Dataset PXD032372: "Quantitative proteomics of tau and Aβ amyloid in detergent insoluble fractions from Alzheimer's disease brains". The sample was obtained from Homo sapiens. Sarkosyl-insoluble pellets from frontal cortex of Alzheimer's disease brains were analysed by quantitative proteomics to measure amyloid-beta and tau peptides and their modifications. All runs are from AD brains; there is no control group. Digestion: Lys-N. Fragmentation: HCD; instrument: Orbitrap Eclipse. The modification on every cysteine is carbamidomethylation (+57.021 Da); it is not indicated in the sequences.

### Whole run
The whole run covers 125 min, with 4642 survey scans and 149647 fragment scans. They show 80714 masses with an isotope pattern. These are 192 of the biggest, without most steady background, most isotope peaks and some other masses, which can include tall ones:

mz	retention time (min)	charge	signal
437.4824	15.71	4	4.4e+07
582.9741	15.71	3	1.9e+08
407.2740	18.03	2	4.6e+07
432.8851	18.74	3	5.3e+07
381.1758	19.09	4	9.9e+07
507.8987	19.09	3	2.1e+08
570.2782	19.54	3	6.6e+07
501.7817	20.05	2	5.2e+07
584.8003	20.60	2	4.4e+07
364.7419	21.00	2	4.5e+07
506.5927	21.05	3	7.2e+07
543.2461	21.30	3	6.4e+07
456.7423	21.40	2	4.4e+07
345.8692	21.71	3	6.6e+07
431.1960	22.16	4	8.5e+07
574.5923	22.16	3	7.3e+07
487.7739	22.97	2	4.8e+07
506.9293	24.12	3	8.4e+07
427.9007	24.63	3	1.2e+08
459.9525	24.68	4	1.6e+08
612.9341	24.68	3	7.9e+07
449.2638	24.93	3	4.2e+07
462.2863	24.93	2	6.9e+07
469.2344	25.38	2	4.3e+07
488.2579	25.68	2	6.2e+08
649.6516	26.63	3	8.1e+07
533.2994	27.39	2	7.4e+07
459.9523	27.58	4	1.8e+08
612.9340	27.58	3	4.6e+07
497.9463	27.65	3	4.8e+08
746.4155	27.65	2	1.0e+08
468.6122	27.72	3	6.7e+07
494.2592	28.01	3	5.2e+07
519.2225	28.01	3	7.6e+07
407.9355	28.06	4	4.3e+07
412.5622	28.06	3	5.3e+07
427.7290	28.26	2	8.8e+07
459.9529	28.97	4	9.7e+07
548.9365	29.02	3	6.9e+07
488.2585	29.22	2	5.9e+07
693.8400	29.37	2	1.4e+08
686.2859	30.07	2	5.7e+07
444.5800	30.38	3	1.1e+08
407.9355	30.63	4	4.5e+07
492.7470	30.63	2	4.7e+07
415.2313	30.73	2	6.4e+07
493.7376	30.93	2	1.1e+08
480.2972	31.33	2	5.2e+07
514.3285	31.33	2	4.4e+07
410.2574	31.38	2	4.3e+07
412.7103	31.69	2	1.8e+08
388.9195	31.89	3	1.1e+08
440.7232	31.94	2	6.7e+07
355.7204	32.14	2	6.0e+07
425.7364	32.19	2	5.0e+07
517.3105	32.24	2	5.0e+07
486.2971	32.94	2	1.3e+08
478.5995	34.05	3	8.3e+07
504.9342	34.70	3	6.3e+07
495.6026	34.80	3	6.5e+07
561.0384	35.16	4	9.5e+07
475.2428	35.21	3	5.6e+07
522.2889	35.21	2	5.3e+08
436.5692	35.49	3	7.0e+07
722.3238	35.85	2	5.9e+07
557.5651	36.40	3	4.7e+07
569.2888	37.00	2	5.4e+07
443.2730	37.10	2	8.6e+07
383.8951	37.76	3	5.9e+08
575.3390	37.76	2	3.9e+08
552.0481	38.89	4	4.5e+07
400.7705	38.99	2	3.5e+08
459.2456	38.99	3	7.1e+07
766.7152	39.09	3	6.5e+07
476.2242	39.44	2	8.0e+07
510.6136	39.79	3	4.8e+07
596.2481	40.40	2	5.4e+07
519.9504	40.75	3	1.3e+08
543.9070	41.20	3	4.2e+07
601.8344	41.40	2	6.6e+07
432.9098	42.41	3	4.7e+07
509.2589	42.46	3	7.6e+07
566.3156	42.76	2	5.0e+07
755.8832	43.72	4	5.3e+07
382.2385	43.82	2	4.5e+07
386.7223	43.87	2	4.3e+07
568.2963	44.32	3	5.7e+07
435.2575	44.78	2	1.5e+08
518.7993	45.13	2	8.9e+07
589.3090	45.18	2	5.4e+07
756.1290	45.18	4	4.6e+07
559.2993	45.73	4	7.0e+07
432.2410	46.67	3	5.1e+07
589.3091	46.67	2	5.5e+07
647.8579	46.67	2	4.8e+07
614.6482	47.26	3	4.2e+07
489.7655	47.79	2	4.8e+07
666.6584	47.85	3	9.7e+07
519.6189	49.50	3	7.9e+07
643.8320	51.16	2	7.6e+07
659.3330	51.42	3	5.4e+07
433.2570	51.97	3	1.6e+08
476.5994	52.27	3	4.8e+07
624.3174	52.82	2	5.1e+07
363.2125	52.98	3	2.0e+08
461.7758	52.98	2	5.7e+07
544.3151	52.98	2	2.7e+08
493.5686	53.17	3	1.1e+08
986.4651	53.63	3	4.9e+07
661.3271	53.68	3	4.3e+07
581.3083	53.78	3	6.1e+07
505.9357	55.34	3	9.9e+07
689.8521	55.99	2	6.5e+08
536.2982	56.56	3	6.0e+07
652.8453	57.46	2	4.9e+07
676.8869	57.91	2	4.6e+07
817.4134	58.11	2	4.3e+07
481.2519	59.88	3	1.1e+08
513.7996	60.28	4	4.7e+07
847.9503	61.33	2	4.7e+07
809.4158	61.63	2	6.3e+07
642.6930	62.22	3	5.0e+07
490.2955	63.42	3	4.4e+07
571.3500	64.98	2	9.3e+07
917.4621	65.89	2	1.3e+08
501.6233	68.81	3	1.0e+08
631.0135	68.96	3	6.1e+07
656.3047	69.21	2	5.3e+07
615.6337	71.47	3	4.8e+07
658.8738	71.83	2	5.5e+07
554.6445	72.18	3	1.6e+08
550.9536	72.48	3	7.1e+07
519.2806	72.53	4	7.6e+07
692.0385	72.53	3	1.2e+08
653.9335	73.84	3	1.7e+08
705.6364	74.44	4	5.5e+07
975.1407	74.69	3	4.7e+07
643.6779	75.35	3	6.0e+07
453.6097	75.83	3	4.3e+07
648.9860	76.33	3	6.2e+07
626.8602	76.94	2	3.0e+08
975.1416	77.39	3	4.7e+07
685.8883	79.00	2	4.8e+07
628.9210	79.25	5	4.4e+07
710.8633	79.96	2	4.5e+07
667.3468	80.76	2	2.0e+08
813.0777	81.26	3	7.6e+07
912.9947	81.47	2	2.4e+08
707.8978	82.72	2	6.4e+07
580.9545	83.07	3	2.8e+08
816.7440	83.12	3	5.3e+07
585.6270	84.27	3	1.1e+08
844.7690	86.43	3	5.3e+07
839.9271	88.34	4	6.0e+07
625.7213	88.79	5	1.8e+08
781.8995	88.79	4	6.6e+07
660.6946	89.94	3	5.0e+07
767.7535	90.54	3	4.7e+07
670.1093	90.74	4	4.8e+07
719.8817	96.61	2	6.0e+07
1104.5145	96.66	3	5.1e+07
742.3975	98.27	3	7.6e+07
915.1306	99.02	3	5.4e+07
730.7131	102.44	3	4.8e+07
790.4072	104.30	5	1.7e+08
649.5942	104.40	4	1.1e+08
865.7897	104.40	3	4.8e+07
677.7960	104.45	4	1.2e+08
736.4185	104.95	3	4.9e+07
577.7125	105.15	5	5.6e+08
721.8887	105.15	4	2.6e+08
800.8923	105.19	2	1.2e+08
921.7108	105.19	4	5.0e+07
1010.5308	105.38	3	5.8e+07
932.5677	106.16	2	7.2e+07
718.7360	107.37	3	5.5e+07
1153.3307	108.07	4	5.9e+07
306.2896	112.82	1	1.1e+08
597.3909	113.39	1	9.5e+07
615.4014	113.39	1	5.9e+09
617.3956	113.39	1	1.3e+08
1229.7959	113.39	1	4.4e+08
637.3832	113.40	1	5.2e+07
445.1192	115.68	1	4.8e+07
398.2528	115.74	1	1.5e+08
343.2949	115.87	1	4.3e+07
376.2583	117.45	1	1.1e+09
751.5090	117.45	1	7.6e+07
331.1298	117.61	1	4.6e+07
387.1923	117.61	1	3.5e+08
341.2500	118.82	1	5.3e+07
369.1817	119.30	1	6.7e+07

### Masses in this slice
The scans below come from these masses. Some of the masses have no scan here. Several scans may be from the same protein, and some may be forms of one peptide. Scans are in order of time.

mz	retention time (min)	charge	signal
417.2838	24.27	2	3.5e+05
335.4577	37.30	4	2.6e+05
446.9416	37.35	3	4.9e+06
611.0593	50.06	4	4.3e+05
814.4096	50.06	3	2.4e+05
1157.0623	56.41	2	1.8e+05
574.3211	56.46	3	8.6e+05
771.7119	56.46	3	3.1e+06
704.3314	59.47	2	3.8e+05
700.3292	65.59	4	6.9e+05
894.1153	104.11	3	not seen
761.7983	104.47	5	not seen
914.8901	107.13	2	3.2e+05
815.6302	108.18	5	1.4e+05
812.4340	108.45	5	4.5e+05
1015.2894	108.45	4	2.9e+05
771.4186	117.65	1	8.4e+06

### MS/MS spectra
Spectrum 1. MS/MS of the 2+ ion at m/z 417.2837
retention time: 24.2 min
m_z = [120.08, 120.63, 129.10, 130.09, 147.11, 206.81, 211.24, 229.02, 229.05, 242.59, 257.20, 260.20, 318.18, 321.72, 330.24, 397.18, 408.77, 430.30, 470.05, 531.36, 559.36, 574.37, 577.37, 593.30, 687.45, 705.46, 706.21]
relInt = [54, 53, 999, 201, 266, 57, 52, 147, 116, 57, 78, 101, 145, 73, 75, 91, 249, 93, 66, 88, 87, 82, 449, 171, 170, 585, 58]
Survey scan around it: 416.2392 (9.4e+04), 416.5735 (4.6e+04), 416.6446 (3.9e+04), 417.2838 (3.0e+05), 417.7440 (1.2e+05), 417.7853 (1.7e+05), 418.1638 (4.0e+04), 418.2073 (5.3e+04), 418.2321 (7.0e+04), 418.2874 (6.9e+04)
Peak identities:
120.08: imm F
129.10: y1-H2O+
130.09: y1-NH3+
147.11: y1+
257.20: b2+
260.20: y2+
318.18: internal-FGL
408.77: precursor-NH3++
430.30: y4+
574.37: b5+
577.37: y5+
687.45: b6+
705.46: y6+
Suggested sequence: KKFGLLK (prob. 99%)

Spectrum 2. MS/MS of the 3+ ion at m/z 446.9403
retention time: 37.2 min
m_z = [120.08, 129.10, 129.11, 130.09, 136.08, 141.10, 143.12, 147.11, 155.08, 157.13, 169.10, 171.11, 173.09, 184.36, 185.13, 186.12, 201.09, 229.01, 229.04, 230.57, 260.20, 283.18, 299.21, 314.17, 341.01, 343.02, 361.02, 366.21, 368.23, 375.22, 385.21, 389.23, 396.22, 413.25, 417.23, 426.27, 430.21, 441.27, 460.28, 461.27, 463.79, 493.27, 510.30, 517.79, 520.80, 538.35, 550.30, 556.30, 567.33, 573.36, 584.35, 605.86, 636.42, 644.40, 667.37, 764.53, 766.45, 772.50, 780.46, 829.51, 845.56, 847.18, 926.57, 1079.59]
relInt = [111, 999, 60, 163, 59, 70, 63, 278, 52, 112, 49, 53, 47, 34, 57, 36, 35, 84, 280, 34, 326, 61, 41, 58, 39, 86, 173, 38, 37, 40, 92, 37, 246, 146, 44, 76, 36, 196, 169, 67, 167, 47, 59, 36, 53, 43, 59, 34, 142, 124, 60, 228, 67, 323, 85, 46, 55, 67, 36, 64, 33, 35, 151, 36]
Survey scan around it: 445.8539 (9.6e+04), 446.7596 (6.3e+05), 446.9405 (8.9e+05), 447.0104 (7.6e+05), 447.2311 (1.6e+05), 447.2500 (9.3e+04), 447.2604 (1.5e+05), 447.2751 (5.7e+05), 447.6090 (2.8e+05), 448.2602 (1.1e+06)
Peak identities:
129.10: y1-H2O+
130.09: y1-NH3+
141.10: b3-H2O++
143.12: internal-GL-CO
147.11: y1+
155.08: internal-PG
157.13: internal-AI-CO
169.10: b2-NH3+
171.11: internal-GL
185.13: internal-AI
186.12: b2+
201.09: internal-AE
260.20: y2+
283.18: internal-PGK
299.21: b3+
314.17: internal-IAE
375.22: b8-NH3++
385.21: internal-AIAE
389.23: y3+
396.22: b4-NH3+
413.25: b4+
441.27: precursor-NH3+++
460.28: y4+
463.79: y9++
493.27: b5-NH3+
510.30: b5+
520.80: y10++
550.30: b6-NH3+
567.33: b6+
573.36: y5+
605.86: y12++
644.40: y6+
766.45: b8+
772.50: y7+
829.51: y8+
926.57: y9+
Suggested sequence: KGLNPGKAIAEIK (prob. 99%)

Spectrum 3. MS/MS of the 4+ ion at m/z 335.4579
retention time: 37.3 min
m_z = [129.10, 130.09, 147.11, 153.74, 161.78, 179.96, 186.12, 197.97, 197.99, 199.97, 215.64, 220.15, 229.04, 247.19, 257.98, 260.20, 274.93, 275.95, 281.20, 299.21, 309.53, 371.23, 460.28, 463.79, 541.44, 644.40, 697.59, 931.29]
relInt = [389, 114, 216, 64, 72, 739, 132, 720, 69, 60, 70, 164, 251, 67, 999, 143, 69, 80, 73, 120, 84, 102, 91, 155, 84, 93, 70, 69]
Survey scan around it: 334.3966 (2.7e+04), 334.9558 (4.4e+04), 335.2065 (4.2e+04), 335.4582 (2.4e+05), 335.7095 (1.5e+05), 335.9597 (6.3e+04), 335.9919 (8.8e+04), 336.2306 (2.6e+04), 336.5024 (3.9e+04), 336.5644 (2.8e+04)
The same neutral mass as scan 2, at another charge and at about the same time. Shared peaks include that scan's b2+, b3+, y1+, y2+, y6+ and y9++.
Peak identities:
129.10: y1-H2O+
130.09: y1-NH3+
147.11: y1+
186.12: b2+
260.20: y2+
281.20: b3-H2O+
299.21: b3+
309.53: y9+++
371.23: y3-H2O+
463.79: y9++
644.40: y6+
Suggested sequence: KGLNPGKAIAEIK (prob. 99%)

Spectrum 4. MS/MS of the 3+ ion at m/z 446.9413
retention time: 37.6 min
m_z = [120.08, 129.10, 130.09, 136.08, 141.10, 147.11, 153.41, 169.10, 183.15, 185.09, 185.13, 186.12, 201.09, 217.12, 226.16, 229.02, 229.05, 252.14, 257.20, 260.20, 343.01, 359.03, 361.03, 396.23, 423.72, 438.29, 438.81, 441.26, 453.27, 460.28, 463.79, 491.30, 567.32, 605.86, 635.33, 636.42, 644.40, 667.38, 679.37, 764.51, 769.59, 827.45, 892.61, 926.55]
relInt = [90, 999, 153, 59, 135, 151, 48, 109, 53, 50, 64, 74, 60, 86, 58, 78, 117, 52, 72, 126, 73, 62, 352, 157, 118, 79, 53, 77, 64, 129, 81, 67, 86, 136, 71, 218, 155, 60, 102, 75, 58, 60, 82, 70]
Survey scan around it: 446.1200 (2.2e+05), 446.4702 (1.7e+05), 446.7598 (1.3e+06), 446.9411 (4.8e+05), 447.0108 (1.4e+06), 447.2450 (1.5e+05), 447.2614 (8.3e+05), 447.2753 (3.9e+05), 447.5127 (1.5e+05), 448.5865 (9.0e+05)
Same neutral mass as scan 3, at another charge and at about the same time. Recurring here: that scan's b2+, y1+, y2+, y6+ and y9++.
Peak identities:
129.10: y1-H2O+
130.09: y1-NH3+
141.10: b3-H2O++
147.11: y1+
169.10: b2-NH3+
186.12: b2+
260.20: y2+
396.23: b4-NH3+
441.26: precursor-NH3+++
460.28: y4+
463.79: y9++
567.32: b6+
605.86: y12++
644.40: y6+
926.55: y9+
Suggested sequence: KGLNPGKAIAEIK (prob. 99%)

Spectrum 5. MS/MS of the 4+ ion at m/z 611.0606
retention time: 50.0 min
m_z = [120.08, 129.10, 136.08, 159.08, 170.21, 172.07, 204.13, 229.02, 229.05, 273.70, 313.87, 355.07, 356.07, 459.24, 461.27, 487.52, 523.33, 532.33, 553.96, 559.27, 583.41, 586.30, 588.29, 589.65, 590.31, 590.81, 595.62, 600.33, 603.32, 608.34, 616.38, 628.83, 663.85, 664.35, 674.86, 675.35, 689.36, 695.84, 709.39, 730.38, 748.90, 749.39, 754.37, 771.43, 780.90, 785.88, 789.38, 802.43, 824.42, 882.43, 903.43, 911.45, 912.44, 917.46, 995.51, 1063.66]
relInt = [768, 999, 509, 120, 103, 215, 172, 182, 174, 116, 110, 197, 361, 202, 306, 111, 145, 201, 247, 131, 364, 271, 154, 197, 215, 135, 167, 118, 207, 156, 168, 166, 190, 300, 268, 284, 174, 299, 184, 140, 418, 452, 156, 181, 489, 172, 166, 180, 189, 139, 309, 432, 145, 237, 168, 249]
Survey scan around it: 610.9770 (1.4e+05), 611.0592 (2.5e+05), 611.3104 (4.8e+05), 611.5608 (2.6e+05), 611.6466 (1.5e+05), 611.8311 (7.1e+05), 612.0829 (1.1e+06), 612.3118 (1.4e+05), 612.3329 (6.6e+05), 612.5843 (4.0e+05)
Peak identities:
120.08: imm F
129.10: y1-H2O+
204.13: y2+
459.24: b8++
461.27: y5+
588.29: b5+
608.34: y6+
689.36: b6+
709.39: y7+
730.38: b13++
754.37: y15-NH3++
802.43: b7+
824.42: y8+
911.45: y9+
917.46: b8+
Suggested sequence: KTTQETIDKTANQASDTFSGIGK (prob. 99%)
Likely interfering peptide: KKVTHAVVTVPAYFNDAQRQAT/4 at m/z 611.83, with y5+ 603.32, y7+ 789.38, y8+ 903.43, b10+ 1063.66

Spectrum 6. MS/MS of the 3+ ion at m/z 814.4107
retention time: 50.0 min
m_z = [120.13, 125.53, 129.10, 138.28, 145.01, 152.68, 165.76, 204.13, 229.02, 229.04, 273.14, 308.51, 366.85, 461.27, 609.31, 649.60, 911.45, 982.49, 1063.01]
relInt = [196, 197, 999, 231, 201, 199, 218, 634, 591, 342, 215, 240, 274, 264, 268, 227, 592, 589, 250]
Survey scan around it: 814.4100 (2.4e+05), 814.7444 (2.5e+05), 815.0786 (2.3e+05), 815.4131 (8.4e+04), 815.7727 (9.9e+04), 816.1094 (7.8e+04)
The same neutral mass as scan 5, in a different charge state and at about the same time. The peaks in common include that scan's y2+, y5+ and y9+.
Peak identities:
129.10: y1-H2O+
204.13: y2+
461.27: y5+
609.31: b11++
911.45: y9+
982.49: y10+
1063.01: b20++
Suggested sequence: KTTQETIDKTANQASDTFSGIGK (prob. 90%)

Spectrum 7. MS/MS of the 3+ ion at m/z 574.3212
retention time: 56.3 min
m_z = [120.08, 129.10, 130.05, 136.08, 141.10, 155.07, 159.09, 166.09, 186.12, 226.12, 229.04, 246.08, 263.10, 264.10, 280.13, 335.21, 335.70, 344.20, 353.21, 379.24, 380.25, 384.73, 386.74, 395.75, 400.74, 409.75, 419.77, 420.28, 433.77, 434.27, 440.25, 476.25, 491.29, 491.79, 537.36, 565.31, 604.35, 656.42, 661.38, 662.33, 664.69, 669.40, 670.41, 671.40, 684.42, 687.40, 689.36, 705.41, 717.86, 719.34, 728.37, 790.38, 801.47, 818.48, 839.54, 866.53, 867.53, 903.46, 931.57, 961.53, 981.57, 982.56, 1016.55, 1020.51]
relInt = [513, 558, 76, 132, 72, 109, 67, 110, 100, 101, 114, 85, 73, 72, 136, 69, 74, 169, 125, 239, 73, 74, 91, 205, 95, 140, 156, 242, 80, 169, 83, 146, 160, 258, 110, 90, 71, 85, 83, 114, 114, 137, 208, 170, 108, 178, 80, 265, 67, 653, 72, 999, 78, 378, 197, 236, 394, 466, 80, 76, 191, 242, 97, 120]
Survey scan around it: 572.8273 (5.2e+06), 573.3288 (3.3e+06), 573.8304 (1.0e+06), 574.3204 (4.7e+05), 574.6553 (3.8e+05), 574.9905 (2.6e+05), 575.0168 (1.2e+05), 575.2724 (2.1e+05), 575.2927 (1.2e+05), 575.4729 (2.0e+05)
Peak identities:
159.09: imm W
344.20: b6-H2O++
353.21: b6++
379.24: b3+
400.74: b7-H2O++
409.75: b7++
476.25: y4+
604.35: b5+
662.33: y5+
687.40: b6-H2O+
705.41: b6+
719.34: y6+
790.38: y7+
801.47: b7-NH3+
818.48: b7+
903.46: y8+
931.57: b8+
1016.55: y9+
Suggested sequence: KIHPQTIIAGWREAT (prob. 99%)

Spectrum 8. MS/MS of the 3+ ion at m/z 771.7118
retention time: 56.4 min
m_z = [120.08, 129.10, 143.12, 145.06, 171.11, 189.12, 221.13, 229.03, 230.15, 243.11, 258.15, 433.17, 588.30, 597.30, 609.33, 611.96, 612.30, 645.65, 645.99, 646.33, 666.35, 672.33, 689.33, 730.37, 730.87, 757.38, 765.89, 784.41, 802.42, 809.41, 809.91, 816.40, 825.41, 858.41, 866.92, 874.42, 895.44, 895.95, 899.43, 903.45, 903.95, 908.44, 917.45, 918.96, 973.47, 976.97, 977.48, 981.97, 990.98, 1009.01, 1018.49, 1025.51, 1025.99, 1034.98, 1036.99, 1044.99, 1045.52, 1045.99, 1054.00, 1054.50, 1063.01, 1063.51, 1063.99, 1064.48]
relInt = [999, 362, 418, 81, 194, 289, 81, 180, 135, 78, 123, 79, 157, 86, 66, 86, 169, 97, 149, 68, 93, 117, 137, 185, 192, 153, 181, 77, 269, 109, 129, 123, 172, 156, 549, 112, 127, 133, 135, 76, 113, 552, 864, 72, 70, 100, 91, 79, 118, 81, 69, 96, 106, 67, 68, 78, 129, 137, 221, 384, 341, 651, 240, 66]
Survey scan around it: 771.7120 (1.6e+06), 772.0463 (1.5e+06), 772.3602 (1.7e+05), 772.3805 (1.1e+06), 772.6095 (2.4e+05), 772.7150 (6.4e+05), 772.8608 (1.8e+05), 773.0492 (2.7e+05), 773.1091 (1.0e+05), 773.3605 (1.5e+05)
Compared with scan 5, the neutral mass is about 128.10 Da lighter. Recurring here: scan 5's b5+, b7+, b8+ and b13++.
Peak identities:
120.08: imm F
145.06: internal-SG
171.11: y2-H2O+
189.12: y2+
221.13: b4-H2O++
230.15: b2+
243.11: internal-NQ
258.15: internal-SGI
588.30: b5+
609.33: b11++
666.35: b12++
672.33: b6-NH3+
689.33: b6+
730.37: b13++
730.87: b13++ isotope
757.38: b14-NH3++
765.89: b14++
784.41: b7-H2O+
802.42: b7+
809.41: b15++
809.91: b15++ isotope
858.41: b16-NH3++
866.92: b16++
899.43: b8-H2O+
908.44: b17-H2O++
917.45: b8+
981.97: b18-H2O++
990.98: b18++
1025.51: b19-H2O++
1025.99: b19-NH3++
1054.00: b20-H2O++
1054.50: b20-NH3++
1063.01: b20++
1063.51: b20++ isotope
Suggested sequence: KTTQETIDKTANQASDTFSGIG (prob. 99%)

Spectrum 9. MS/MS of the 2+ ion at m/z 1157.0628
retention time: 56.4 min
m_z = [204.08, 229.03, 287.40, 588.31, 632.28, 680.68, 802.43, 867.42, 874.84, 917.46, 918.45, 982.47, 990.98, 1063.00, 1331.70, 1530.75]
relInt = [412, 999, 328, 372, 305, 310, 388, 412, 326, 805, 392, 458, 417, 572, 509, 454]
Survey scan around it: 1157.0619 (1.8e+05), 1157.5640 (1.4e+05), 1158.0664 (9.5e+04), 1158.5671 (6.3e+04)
The same neutral mass as scan 8, in a different charge state and at about the same time. The peaks in common include scan 8's b5+, b7+, b8+, b18++ and b20++.
Peak identities:
588.31: b5+
802.43: b7+
917.46: b8+
982.47: y10+
990.98: b18++
1063.00: b20++
1331.70: b12+
1530.75: b14+
Suggested sequence: KTTQETIDKTANQASDTFSGIG (prob. 90%)

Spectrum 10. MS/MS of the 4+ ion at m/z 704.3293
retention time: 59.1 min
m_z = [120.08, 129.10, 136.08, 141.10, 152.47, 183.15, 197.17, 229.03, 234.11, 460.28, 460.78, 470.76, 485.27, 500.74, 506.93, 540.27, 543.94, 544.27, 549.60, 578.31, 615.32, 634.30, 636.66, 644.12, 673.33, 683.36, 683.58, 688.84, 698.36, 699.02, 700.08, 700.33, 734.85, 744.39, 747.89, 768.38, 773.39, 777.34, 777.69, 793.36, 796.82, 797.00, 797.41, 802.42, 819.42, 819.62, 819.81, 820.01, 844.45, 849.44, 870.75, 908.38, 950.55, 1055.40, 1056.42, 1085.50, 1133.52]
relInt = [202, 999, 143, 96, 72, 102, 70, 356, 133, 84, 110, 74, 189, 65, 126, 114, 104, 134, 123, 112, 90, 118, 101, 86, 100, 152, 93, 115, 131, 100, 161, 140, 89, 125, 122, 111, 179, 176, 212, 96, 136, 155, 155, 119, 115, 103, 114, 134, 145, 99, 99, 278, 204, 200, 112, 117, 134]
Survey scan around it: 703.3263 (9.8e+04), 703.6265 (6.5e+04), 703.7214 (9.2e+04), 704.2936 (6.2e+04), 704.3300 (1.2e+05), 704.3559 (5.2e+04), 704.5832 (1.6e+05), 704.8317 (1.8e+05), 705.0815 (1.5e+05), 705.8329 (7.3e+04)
Peak identities:
120.08: imm F
136.08: imm Y
485.27: b4+
549.60: b13+++
634.30: y5+
700.08: precursor-NH3++++
773.39: b12++
777.34: y18+++
908.38: y7+
1055.40: y8+
Suggested sequence: KLQDPFSLYRCHTIM(+15.99)NCTRTCP (prob. 90%)

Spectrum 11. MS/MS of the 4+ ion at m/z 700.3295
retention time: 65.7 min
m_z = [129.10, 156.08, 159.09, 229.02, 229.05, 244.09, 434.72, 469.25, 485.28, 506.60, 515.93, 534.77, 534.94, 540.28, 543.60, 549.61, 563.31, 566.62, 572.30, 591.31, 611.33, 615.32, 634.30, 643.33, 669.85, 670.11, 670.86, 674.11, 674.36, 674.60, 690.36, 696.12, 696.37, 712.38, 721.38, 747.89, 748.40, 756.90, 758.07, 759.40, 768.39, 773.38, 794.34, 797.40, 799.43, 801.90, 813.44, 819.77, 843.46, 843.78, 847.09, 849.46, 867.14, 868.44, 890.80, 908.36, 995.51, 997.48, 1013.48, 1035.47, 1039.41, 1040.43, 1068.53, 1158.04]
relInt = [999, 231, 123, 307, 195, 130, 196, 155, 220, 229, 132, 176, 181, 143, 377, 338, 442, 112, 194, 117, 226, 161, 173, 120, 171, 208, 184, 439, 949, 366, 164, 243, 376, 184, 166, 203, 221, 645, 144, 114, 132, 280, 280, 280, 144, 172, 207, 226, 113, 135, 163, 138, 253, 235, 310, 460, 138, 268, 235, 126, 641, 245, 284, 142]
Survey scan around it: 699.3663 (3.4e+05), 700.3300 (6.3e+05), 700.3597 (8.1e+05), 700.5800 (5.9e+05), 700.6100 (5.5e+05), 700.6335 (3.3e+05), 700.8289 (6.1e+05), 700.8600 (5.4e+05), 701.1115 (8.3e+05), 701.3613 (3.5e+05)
Compared with scan 10, this peptide measures about 16.00 Da lighter. Shared peaks include scan 10's b4+, b12++, b13+++, y5+ and y7+. Shifted by that mass: scan 10's y8+ to 1039.41.
Peak identities:
485.28: b4+
515.93: b12+++
549.61: b13+++
634.30: y5+
773.38: b12++
794.34: y6+
908.36: y7+
1035.47: y16++
1039.41: y8+
Suggested sequence: KLQDPFSLYRCHTIMNCTRTCP (prob. 90%)

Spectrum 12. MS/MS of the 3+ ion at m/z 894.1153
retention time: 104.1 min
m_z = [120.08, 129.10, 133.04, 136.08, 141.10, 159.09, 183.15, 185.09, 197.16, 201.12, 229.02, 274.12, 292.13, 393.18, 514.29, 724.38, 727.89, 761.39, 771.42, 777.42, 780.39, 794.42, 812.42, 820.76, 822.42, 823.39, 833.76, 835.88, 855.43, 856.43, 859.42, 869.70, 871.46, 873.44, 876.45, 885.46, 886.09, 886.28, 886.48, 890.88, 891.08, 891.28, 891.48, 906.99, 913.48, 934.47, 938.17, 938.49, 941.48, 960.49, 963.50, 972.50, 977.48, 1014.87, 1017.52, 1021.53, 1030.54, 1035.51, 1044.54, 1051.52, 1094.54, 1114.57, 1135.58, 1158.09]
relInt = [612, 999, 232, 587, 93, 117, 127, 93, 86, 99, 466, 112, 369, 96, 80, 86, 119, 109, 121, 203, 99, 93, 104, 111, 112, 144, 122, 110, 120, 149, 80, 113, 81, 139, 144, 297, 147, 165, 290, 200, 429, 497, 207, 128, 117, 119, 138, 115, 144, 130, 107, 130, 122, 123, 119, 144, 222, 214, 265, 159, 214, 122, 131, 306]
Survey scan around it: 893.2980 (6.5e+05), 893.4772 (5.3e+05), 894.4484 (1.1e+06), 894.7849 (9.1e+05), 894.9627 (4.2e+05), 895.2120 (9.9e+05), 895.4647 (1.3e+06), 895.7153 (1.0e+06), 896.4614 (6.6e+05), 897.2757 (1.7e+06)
Peak identities: no ion series assigned
Suggested sequence: none found

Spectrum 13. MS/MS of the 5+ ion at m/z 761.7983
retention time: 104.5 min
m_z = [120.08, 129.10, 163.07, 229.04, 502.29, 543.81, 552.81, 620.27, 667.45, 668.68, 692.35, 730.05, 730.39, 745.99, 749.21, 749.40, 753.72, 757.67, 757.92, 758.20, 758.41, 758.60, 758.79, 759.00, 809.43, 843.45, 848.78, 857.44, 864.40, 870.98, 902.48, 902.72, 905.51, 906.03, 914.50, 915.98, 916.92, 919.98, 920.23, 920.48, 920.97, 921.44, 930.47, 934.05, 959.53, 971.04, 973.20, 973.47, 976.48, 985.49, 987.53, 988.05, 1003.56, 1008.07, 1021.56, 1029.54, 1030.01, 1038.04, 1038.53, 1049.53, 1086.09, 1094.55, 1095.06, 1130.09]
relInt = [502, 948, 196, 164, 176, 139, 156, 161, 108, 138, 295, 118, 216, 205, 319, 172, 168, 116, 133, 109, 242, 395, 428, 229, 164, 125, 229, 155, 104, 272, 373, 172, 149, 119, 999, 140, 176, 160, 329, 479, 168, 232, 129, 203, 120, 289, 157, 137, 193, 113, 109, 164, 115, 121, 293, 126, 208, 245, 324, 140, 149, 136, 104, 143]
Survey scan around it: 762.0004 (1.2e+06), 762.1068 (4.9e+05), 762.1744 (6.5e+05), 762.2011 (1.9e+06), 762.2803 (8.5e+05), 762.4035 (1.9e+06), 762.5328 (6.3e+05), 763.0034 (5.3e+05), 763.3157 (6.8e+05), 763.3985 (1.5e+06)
Peak identities:
120.08: b3-H2O++
620.27: y6+
668.68: b19+++
692.35: b20+++
730.05: b21+++
730.39: b21+++ isotope
753.72: b22+++
758.20: precursor-H2O^5
758.41: precursor-H2O^5 isotope
758.60: precursor-H2O^5 2nd isotope
809.43: y16++
848.78: b25+++
921.44: y9+
1049.53: y10+
1130.09: b22++
Suggested sequence: KAGADEERAETARLTSFIGAIAIGDLVKSTLGPKGM(+15.99)D (prob. 60%)

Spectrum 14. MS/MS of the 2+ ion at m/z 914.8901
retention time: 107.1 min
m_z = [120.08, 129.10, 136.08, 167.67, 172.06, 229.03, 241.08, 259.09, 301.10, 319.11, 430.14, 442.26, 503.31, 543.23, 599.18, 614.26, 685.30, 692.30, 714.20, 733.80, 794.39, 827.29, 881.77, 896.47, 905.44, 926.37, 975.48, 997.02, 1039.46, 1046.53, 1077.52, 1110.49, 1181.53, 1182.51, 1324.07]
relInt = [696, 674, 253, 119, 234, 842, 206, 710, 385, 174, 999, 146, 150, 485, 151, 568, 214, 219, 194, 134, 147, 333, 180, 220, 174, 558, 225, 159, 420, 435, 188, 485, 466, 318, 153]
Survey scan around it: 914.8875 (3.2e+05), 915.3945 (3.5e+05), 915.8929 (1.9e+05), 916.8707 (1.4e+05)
Peak identities: no ion series assigned
Suggested sequence: unidentified

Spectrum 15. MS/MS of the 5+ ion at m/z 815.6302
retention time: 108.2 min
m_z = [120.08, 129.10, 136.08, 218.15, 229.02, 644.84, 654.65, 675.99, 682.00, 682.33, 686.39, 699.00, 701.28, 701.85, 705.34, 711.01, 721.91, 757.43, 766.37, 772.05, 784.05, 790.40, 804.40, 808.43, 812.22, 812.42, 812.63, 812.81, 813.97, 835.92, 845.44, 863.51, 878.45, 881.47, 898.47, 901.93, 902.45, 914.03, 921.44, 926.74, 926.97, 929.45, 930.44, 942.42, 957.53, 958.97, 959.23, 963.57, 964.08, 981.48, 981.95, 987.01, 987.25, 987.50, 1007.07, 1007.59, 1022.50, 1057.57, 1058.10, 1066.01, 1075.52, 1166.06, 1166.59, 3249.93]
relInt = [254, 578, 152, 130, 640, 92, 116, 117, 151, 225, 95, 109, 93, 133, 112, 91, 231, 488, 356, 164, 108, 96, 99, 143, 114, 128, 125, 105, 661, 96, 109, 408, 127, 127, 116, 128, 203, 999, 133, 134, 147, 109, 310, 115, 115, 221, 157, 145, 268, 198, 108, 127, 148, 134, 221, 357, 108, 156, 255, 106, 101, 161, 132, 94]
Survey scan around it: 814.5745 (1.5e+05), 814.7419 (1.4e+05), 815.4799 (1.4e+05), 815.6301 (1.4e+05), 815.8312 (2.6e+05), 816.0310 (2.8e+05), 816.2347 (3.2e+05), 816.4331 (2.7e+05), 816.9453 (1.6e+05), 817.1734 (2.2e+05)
Peak identities:
129.10: y1-H2O+
218.15: y2+
686.39: y12++
701.85: b12++
721.91: y13++
757.43: y14++
766.37: b13++
812.22: precursor-NH3^5
812.42: precursor-NH3^5 isotope
813.97: y15++
863.51: y16++
901.93: b16++
914.03: y17++
921.44: b17-H2O++
930.44: b17++
963.57: y18++
964.08: y18++ isotope
1007.07: y19++
1066.01: b20-H2O++
1166.06: b22-H2O++
Suggested sequence: KVLVDM(+15.99)SRVQDDEVGDGTTSVTVLAAELLREAESLIAK (prob. 90%)

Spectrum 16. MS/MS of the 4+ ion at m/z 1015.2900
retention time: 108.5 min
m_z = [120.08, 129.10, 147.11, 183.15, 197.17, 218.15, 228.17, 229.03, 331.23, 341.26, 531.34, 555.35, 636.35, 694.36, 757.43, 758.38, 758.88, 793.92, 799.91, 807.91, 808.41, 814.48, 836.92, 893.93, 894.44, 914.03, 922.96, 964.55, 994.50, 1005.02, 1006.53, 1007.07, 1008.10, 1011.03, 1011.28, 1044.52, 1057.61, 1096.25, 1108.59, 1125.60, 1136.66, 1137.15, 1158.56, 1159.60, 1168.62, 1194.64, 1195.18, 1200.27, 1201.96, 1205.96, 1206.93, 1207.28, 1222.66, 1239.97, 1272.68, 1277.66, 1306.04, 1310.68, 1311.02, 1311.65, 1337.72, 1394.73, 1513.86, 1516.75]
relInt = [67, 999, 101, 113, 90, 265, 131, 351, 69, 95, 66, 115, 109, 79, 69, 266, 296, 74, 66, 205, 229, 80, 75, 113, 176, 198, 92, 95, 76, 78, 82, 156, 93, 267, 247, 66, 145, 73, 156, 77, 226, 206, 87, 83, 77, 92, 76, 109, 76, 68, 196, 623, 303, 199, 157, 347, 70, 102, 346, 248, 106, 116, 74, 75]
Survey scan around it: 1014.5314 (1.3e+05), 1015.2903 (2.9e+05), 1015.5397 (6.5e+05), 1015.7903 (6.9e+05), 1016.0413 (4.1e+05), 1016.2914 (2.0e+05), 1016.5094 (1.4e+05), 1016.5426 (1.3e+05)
Relative to scan 15, this peptide measures about 15.98 Da lighter. Shared peaks include scan 15's y2+, y14++, y17++ and y19++. Moved by the same mass, divided by the ion's charge: that scan's b13++ to 758.38, b16++ to 893.93.
Peak identities:
129.10: y1-H2O+
147.11: y1+
218.15: y2+
228.17: b2+
331.23: y3+
341.26: b3+
531.34: y5+
555.35: b5+
636.35: b11++
757.43: y14++
758.38: b13++
758.88: b13++ isotope
807.91: b14++
808.41: b14++ isotope
893.93: b16++
894.44: b16++ isotope
914.03: y17++
1007.07: y19++
1011.03: precursor-NH3++++
1011.28: precursor-NH3++++ isotope
1057.61: y20++
1158.56: b22-NH3++
1168.62: y33+++
1206.93: y34+++
1222.66: y24++
1239.97: y35+++
1277.66: y36+++
1310.68: y37+++
1311.02: y37+++ isotope
1513.86: y14+
Suggested sequence: KVLVDMSRVQDDEVGDGTTSVTVLAAELLREAESLIAK (prob. 90%)

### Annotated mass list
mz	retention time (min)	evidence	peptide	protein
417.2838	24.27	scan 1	KKFGLLK	ADIRF
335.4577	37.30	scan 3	KGLNPGKAIAEIK	SDHB
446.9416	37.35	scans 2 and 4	KGLNPGKAIAEIK	SDHB
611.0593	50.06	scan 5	KTTQETIDKTANQASDTFSGIGK	ADIRF
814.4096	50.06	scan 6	KTTQETIDKTANQASDTFSGIGK	ADIRF
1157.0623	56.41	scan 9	KTTQETIDKTANQASDTFSGIG	ADIRF
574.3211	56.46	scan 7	KIHPQTIIAGWREAT	CCT2
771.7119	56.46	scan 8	KTTQETIDKTANQASDTFSGIG	ADIRF
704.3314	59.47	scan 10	KLQDPFSLYRCHTIM(+15.99)NCTRTCP	SDHB
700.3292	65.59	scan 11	KLQDPFSLYRCHTIMNCTRTCP	SDHB
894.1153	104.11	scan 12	not assigned	-
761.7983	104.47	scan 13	KAGADEERAETARLTSFIGAIAIGDLVKSTLGPKGM(+15.99)D (uncertain)	CCT2, if the peptide is right
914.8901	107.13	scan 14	not assigned	-
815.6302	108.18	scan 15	KVLVDM(+15.99)SRVQDDEVGDGTTSVTVLAAELLREAESLIAK	CCT2
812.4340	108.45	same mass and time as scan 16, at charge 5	KVLVDMSRVQDDEVGDGTTSVTVLAAELLREAESLIAK	CCT2
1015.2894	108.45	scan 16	KVLVDMSRVQDDEVGDGTTSVTVLAAELLREAESLIAK	CCT2
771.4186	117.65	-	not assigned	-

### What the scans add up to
- Scans 1, 5, 6, 8 and 9: 3 peptides of Adipogenesis regulatory factor (ADIRF, Q15847). These scans cover residues 48-76 of its 76 residues.
- Scans 2, 3, 4, 10 and 11: 2 peptides of Succinate dehydrogenase [ubiquinone] iron-sulfur subunit, mitochondrial (SDHB, P21912). These scans cover residues 233-267 of its 280 residues.
- Scans 7, 15 and 16: 2 peptides of T-complex protein 1 subunit beta (CCT2, P78371). These scans cover residues 82-134 of its 535 residues. Scan 13 may belong here too.